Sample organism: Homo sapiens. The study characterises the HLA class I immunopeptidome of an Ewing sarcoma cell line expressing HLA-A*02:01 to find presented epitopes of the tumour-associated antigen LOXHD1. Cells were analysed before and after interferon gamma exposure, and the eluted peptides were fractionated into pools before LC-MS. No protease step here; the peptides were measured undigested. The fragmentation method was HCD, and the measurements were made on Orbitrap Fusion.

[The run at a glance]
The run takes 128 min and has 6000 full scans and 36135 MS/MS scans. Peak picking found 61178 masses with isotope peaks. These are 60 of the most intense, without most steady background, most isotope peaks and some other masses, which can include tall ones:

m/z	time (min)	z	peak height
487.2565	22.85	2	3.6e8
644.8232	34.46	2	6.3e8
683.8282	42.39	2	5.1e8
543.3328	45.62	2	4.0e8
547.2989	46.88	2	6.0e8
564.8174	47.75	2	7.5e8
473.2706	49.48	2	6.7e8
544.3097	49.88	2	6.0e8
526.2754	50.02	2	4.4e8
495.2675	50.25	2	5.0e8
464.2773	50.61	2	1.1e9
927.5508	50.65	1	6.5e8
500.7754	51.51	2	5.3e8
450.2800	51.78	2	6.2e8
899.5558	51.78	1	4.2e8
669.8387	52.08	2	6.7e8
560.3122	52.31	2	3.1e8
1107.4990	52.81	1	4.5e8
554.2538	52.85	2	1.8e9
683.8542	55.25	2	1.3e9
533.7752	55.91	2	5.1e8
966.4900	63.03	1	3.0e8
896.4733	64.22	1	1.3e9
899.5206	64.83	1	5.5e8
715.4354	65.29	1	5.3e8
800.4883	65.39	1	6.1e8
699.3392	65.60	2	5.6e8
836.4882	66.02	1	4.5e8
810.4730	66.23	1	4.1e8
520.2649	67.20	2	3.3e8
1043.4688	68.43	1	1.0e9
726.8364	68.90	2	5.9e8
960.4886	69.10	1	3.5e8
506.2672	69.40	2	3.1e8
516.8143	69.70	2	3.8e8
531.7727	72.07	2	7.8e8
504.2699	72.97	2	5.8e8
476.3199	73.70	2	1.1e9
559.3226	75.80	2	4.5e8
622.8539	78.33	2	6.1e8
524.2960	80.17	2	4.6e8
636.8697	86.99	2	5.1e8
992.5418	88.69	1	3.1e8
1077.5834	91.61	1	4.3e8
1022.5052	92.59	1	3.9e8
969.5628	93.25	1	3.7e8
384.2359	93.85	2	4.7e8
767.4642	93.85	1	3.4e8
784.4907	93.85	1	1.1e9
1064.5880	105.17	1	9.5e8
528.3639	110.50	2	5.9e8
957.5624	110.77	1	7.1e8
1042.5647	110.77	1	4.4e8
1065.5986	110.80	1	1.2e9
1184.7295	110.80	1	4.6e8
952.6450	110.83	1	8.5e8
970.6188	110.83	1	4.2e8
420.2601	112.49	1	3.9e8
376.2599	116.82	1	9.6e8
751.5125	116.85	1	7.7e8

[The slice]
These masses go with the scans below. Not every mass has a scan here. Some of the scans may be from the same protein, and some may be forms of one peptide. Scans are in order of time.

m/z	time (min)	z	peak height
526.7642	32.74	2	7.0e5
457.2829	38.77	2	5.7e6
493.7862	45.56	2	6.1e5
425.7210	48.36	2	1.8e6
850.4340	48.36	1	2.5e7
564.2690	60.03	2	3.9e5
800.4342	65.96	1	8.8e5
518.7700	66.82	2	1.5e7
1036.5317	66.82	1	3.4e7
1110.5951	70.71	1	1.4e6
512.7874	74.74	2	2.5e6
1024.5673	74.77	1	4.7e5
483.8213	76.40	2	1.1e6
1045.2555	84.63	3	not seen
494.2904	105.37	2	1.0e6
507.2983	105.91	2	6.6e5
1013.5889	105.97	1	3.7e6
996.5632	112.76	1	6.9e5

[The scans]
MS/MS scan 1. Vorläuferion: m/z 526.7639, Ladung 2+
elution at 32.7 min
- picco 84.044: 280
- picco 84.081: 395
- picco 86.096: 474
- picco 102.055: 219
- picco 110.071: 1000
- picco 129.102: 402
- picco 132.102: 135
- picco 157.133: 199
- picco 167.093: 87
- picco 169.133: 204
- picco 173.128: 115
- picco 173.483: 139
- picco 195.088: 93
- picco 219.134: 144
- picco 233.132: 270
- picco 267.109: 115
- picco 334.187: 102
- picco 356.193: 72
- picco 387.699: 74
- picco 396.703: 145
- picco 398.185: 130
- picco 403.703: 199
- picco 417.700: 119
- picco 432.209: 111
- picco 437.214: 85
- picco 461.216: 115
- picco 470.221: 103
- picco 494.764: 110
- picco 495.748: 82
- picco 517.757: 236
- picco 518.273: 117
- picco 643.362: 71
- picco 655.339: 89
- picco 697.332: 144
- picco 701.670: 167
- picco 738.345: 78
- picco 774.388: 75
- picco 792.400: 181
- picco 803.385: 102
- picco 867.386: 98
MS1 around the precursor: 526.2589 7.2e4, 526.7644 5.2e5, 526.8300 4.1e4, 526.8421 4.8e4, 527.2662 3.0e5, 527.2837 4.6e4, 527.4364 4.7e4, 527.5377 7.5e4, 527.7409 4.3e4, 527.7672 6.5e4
Plausible peptides:
* M[Oxidation]IHEIGHSL, 0.99
From: Pappalysin-1 (PAPPA, Q13219)
Fragment annotation: 132.10: y1, 219.13: y2, 356.19: y3, 655.34: y6, 792.40: y7, 396.70: y7++, 398.19: b3, 697.33: b6, 417.70: b7++, 461.22: b8++, 774.39: y7-H2O, 387.70: y7-H2O++, 334.19: b3-CH4SO, 233.13: a2, 494.76: precursor-CH4SO++, 517.76: precursor-H2O++, 167.09: int GH-CO, 195.09: int GH, 267.11: int HE, 437.21: int HEIG, 84.04: Imm-E-H2O, 86.10: Imm-L/I, 102.06: Imm-E, 110.07: Imm-H

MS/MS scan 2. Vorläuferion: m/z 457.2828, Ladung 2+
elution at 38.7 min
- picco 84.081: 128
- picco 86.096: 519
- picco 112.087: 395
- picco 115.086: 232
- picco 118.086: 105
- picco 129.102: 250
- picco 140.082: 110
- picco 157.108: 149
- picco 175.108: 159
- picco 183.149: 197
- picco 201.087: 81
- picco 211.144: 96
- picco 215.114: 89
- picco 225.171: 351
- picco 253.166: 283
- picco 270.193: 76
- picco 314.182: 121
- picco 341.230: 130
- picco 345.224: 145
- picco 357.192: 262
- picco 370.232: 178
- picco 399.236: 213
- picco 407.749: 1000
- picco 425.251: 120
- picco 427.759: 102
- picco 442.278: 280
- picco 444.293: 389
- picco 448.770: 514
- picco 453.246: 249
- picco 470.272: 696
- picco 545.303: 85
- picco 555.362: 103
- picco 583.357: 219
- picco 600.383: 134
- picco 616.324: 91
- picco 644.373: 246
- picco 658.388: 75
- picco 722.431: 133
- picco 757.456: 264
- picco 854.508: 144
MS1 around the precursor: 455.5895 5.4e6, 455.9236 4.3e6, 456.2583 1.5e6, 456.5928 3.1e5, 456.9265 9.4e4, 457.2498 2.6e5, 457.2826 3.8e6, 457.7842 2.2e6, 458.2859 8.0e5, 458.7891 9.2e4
Plausible peptides:
* RLAELRGV, 0.99
From: Dihydropyrimidinase-related protein 2 (DPYSL2, Q16555)
Fragment annotation: 118.09: y1, 175.11: y2, 444.29: y4, 644.37: y6, 757.46: y7, 270.19: b2, 341.23: b3, 470.27: b4, 583.36: b5, 370.23: b6++, 314.18: y3-NH3, 253.17: b2-NH3, 453.25: b4-NH3, 722.43: b6-NH3, 442.28: a4, 555.36: a5, 448.77: precursor-NH3++, 201.09: int AE, 399.24: int ELR, 86.10: Imm-L/I, 112.09: Imm-R-NH3

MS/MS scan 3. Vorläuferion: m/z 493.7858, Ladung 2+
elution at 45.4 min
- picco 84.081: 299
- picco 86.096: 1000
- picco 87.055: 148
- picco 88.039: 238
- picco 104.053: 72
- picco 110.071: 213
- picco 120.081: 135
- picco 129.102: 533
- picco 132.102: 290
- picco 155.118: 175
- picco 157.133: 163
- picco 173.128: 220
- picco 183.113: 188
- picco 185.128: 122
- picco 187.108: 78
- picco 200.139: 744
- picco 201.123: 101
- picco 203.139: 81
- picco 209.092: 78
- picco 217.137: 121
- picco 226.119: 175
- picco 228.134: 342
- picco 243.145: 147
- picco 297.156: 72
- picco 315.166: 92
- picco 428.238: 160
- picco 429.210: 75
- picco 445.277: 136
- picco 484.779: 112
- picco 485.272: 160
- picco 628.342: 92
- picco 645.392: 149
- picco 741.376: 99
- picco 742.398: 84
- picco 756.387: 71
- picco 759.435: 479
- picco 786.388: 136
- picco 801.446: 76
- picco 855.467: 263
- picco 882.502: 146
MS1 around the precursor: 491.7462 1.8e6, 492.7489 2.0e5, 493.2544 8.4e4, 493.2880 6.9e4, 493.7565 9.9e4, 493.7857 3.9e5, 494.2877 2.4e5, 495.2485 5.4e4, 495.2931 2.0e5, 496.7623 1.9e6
Plausible peptides:
* NLNSINKAL, 0.99
From: Protein phosphatase 3 catalytic subunit alpha (PPP3CA, Q08209)
Fragment annotation: 132.10: y1, 203.14: y2, 445.28: y4, 645.39: y6, 759.44: y7, 228.13: b2, 429.21: b4, 855.47: b8, 428.24: b8++, 185.13: y2-H2O, 87.06: a1, 200.14: a2, 484.78: precursor-H2O++, 485.27: precursor-NH3++, 173.13: int SI-CO, 183.11: int SI-H2O, 201.12: int SI, 243.15: int NK, 297.16: int LNS-H2O, 315.17: int LNS, 84.08: Imm-K-NH3, 86.10: Imm-L/I

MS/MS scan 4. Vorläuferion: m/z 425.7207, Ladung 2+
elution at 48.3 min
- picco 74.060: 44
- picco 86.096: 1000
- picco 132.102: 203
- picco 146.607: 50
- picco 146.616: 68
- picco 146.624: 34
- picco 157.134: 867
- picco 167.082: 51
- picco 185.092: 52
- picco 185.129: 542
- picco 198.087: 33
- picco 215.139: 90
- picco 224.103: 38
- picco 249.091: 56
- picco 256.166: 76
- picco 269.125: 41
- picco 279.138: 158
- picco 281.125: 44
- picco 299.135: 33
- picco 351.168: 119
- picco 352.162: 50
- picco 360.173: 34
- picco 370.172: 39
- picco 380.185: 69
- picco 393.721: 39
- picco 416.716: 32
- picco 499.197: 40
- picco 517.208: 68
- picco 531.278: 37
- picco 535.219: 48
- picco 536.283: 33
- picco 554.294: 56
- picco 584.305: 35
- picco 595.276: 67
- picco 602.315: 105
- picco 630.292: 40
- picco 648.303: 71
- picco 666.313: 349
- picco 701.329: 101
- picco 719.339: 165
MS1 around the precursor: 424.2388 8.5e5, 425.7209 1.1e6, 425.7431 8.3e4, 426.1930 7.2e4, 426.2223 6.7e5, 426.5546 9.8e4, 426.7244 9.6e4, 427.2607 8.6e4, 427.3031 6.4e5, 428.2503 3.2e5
Plausible peptides:
* ALAGGTTM[Oxidation]I, 0.99
From: Dihydropyrimidinase-related protein 2 (DPYSL2, Q16555) (or a close relative)
Fragment annotation: 132.10: y1, 279.14: y2, 380.19: y3, 595.28: y6, 666.31: y7, 185.13: b2, 256.17: b3, 719.34: b8, 215.14: y2-CH4SO, 531.28: y6-CH4SO, 602.32: y7-CH4SO, 648.30: y7-H2O, 554.29: b7-H2O, 701.33: b8-H2O, 157.13: a2, 393.72: precursor-CH4SO++, 416.72: precursor-H2O++, 249.09: int TM[Oxidation], 74.06: Imm-T, 86.10: Imm-L/I

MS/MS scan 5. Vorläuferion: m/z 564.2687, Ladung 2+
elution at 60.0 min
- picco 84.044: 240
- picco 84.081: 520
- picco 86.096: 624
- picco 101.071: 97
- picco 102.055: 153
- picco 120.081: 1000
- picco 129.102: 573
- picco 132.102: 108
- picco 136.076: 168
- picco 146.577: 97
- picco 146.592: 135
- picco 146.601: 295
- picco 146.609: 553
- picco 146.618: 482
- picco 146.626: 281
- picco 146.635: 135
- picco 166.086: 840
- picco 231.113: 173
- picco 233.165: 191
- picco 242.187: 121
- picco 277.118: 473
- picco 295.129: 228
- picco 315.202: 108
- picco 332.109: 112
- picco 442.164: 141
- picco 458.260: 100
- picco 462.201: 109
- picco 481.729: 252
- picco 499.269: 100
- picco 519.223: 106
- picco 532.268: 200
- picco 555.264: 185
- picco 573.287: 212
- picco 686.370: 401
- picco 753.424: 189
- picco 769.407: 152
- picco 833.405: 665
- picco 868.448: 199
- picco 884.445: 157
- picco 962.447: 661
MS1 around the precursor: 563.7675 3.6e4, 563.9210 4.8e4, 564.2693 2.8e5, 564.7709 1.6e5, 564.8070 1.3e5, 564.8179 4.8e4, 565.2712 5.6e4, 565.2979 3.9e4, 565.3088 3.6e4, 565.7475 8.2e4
Plausible peptides:
* KLSEDLM[Oxidation]EF, 0.99
From: E3 ubiquitin-protein ligase TRAF7 (TRAF7, Q6Q0C0)
Fragment annotation: 166.09: y1, 295.13: y2, 442.16: y3, 242.19: b2, 458.26: b4, 573.29: b5, 686.37: b6, 833.41: b7, 962.45: b8, 481.73: b8++, 277.12: y2-H2O, 769.41: b7-CH4SO, 532.27: precursor-CH4SO++, 555.26: precursor-H2O++, 332.11: int SED, 84.04: Imm-E-H2O, 84.08: Imm-K-NH3, 86.10: Imm-L/I, 102.06: Imm-E, 120.08: Imm-F

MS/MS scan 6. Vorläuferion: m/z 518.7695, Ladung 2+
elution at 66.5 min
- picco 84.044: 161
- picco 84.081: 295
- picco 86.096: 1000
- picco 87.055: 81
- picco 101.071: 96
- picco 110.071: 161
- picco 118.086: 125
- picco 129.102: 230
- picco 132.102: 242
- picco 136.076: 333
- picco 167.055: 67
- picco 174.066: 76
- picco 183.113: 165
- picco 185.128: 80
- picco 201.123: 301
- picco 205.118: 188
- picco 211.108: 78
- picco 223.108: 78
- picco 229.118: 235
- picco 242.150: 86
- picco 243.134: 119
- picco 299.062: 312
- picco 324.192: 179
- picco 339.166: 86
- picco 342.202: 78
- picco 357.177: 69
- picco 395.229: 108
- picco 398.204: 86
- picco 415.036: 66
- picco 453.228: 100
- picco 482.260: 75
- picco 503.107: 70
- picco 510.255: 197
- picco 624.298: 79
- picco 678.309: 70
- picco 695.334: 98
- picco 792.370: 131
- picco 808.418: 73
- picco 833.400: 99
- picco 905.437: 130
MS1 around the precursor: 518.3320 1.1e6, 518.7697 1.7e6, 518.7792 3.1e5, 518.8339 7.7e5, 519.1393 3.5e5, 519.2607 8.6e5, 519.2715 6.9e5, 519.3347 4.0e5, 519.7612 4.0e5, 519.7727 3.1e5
Plausible peptides:
* EVIASYNQL, 0.99
From: Pappalysin-1 (PAPPA, Q13219)
Fragment annotation: 132.10: y1, 624.30: y5, 695.33: y6, 808.42: y7, 229.12: b2, 342.20: b3, 905.44: b8, 242.15: y2-H2O, 243.13: y2-NH3, 357.18: y3-NH3, 678.31: y6-NH3, 211.11: b2-H2O, 324.19: b3-H2O, 395.23: b4-H2O, 482.26: b5-H2O, 201.12: a2, 510.26: precursor-NH3++, 185.13: int IA, 84.04: Imm-E-H2O, 86.10: Imm-L/I, 87.06: Imm-N, 101.07: Imm-Q, 136.08: Imm-Y

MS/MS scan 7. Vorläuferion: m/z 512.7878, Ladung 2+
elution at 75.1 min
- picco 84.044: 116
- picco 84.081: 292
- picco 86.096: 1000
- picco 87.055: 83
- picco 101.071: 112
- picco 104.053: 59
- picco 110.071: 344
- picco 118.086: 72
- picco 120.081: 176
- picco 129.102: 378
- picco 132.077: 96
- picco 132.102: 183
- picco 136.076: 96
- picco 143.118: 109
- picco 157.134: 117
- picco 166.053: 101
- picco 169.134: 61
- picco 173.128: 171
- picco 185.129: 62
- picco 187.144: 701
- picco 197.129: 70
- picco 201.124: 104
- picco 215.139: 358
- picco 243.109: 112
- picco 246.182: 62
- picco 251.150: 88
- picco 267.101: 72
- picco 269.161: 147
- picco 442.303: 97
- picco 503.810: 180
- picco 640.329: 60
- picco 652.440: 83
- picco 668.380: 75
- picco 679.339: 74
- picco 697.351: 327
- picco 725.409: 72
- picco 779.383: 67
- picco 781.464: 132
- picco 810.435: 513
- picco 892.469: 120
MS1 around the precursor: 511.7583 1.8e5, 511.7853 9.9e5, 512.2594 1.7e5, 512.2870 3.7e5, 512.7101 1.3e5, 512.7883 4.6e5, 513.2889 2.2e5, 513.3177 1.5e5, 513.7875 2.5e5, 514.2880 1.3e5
Plausible peptides:
* TLLGLEEHL, 0.99
From: Triokinase/FMN cyclase (TKFC, Q3LXA3)
Fragment annotation: 132.10: y1, 269.16: y2, 640.33: y5, 697.35: y6, 810.44: y7, 215.14: b2, 251.15: y2-H2O, 679.34: y6-H2O, 197.13: b2-H2O, 187.14: a2, 84.04: Imm-E-H2O, 86.10: Imm-L/I, 110.07: Imm-H

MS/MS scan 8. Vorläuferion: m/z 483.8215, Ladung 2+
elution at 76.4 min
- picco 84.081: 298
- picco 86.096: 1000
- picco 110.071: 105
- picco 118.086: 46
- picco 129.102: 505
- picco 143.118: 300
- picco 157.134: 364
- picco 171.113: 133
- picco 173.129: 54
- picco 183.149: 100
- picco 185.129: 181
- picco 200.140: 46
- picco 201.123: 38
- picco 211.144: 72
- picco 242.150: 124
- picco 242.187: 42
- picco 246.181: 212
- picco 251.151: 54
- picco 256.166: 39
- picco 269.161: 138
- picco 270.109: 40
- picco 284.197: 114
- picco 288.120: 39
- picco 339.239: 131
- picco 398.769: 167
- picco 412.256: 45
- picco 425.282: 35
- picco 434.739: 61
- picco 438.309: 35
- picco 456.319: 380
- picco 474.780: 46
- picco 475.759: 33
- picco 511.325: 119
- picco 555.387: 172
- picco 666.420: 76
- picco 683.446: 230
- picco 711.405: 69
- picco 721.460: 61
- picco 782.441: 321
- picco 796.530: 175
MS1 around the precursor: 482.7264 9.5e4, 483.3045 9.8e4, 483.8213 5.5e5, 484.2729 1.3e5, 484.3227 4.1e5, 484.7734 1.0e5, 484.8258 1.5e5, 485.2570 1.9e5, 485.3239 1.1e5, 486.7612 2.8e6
Plausible peptides:
* GLIQVPLKV, 0.99
From: TBC1 domain family member 19 (TBC1D19, Q8N5T2)
Fragment annotation: 118.09: y1, 246.18: y2, 456.32: y4, 555.39: y5, 683.45: y6, 796.53: y7, 398.77: y7++, 171.11: b2, 284.20: b3, 412.26: b4, 511.33: b5, 721.46: b7, 425.28: b8++, 438.31: y4-H2O, 666.42: y6-NH3, 143.12: a2, 183.15: int PL-CO, 211.14: int PL, 242.15: int IQ, 242.19: int LK, 339.24: int PLK, 84.08: Imm-K-NH3, 86.10: Imm-L/I

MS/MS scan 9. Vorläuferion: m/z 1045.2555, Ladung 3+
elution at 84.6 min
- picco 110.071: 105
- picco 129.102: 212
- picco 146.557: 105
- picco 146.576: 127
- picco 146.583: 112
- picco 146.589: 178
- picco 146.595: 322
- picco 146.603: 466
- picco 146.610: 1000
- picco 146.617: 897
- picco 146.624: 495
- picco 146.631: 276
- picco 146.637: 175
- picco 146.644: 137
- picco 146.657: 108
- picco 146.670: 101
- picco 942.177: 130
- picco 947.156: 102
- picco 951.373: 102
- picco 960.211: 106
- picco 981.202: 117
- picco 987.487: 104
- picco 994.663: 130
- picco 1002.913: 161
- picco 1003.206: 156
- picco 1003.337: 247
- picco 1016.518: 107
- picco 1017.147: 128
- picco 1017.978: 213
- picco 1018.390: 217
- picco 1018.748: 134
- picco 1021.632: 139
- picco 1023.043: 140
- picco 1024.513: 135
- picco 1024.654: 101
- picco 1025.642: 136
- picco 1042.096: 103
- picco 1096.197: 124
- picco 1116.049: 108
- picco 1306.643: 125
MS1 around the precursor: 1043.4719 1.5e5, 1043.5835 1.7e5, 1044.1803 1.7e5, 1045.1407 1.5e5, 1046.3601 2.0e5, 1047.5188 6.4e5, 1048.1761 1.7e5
Plausible peptides: no peptide assigned

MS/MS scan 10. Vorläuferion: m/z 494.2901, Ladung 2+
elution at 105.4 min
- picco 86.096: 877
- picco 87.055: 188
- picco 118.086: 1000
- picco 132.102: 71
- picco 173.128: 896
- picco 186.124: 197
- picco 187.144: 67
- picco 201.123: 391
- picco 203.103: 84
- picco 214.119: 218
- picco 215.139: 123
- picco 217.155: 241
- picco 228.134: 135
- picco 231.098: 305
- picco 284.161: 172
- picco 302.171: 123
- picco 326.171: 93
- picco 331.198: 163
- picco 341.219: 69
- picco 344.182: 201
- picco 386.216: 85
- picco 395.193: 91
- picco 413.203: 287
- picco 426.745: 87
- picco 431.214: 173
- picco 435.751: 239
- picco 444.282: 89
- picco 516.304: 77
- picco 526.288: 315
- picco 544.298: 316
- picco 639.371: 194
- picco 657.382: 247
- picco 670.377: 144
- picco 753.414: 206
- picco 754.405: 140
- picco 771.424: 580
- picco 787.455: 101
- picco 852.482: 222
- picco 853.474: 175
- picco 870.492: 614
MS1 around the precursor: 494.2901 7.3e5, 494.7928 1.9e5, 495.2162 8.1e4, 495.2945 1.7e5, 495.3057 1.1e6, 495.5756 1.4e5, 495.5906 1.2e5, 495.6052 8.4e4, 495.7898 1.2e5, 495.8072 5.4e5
Plausible peptides:
* SLTELLNVV, 0.99
From: BTB/POZ domain-containing protein 9 (BTBD9, Q96Q07)
Fragment annotation: 118.09: y1, 217.16: y2, 331.20: y3, 444.28: y4, 787.46: y7, 201.12: b2, 302.17: b3, 431.21: b4, 544.30: b5, 657.38: b6, 771.42: b7, 870.49: b8, 284.16: b3-H2O, 413.20: b4-H2O, 526.29: b5-H2O, 639.37: b6-H2O, 753.41: b7-H2O, 754.41: b7-NH3, 852.48: b8-H2O, 853.47: b8-NH3, 173.13: a2, 516.30: a5, 186.12: int NV-CO, 187.14: int LT-CO, 203.10: int TE-CO, 214.12: int NV, 215.14: int LT, 228.13: int LN, 231.10: int TE, 326.17: int LTE-H2O, 341.22: int LLN, 344.18: int LTE, 86.10: Imm-L/I, 87.06: Imm-N

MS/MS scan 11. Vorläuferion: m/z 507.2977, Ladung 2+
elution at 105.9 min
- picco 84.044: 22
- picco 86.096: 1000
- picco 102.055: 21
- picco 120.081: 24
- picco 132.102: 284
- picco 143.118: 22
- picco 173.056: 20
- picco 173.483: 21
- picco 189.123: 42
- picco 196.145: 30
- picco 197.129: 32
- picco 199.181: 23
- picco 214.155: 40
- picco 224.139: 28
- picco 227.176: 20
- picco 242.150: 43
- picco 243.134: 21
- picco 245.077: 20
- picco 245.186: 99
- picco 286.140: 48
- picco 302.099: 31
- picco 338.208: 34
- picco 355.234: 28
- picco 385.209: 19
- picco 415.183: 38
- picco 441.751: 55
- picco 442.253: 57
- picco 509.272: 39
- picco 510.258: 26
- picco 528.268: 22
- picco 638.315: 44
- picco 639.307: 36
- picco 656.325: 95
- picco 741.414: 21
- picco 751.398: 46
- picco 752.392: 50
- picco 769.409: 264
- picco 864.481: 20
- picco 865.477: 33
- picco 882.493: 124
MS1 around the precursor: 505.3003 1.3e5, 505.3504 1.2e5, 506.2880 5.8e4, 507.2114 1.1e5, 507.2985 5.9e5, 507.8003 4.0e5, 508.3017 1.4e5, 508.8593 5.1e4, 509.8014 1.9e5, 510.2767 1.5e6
Plausible peptides:
* QLLGDELLL, 0.99
From: Protein FAM131A (FAM131A, Q6UXB0)
Fragment annotation: 132.10: y1, 245.19: y2, 242.15: b2, 355.23: b3, 656.33: b6, 769.41: b7, 882.49: b8, 227.18: y2-H2O, 224.14: b2-H2O, 338.21: b3-NH3, 509.27: b5-H2O, 510.26: b5-NH3, 638.32: b6-H2O, 751.40: b7-H2O, 864.48: b8-H2O, 214.16: a2, 741.41: a7, 173.06: int GD, 243.13: int EL, 245.08: int DE, 286.14: int LGD, 302.10: int GDE, 415.18: int LGDE, 84.04: Imm-E-H2O, 86.10: Imm-L/I, 102.06: Imm-E

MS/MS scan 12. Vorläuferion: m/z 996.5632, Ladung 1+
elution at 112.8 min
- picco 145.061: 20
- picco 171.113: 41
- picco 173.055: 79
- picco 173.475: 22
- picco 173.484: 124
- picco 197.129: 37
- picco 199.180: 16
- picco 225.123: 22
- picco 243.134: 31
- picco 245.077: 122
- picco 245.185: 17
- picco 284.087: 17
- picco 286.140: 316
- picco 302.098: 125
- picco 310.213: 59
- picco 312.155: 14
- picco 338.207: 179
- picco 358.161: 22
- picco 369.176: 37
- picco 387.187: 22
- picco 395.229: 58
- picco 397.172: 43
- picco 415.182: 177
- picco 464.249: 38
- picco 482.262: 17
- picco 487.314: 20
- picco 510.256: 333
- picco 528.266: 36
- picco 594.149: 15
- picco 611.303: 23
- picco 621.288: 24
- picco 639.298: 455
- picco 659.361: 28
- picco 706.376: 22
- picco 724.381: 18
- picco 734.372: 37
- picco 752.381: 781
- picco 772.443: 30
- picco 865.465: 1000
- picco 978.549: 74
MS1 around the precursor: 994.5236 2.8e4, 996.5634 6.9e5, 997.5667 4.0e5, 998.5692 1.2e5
Compared with scan 11, this peptide measures about 17.02 Da lighter. The peaks in common include scan 11's y2. Shifted by that mass: scan 11's b2 to 225.12, b3 to 338.21, b6 to 639.30, b7 to 752.38, b8 to 865.47.
Plausible peptides:
* [Gln->pyro-Glu]-QLLGDELLL, 0.99
From: Protein FAM131A (FAM131A, Q6UXB0)
Fragment annotation: 245.19: y2, 487.31: y4, 659.36: y6, 772.44: y7, 225.12: b2, 338.21: b3, 395.23: b4, 510.26: b5, 639.30: b6, 752.38: b7, 865.47: b8, 621.29: b6-H2O, 734.37: b7-H2O, 197.13: a2, 310.21: a3, 482.26: a5, 611.30: a6, 978.55: precursor-H2O, 145.06: int GD-CO, 171.11: int LG, 173.06: int GD, 243.13: int EL, 245.08: int DE, 284.09: int GDE-H2O, 286.14: int LGD, 302.10: int GDE, 358.16: int DEL, 415.18: int LGDE

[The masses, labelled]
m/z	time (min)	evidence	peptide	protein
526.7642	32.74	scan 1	M[Oxidation]IHEIGHSL	PAPPA
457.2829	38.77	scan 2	RLAELRGV	DPYSL2
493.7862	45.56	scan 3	NLNSINKAL	PPP3CA
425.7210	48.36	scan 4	ALAGGTTM[Oxidation]I	DPYSL2 (or a close relative)
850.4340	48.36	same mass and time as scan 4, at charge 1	ALAGGTTM[Oxidation]I	DPYSL2 (or a close relative)
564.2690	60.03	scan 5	KLSEDLM[Oxidation]EF	TRAF7
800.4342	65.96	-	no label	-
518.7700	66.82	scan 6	EVIASYNQL	PAPPA
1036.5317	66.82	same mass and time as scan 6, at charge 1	EVIASYNQL	PAPPA
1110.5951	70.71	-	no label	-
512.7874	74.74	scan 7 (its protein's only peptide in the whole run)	TLLGLEEHL	TKFC (rests on one peptide)
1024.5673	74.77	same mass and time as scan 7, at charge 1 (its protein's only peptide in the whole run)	TLLGLEEHL	TKFC (rests on one peptide)
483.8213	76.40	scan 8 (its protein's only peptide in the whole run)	GLIQVPLKV	TBC1D19 (rests on one peptide)
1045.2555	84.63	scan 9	no label	-
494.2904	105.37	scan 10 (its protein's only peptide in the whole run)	SLTELLNVV	BTBD9 (rests on one peptide)
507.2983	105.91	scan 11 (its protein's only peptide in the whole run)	QLLGDELLL	FAM131A (rests on one peptide)
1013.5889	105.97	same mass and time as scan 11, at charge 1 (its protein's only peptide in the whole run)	QLLGDELLL	FAM131A (rests on one peptide)
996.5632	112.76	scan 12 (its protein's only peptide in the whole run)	[Gln->pyro-Glu]-QLLGDELLL	FAM131A (rests on one peptide)

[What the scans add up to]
- Scans 1 and 6: 2 peptides of Pappalysin-1 (PAPPA, Q13219). These scans cover residues 336-344 and 560-568 of its 1627 residues.
- Scans 2 and 4: 2 peptides of Dihydropyrimidinase-related protein 2 (DPYSL2, Q16555). These scans cover residues 96-104 and 487-494 of its 572 residues. 1 of the peptides could also come from a close relative.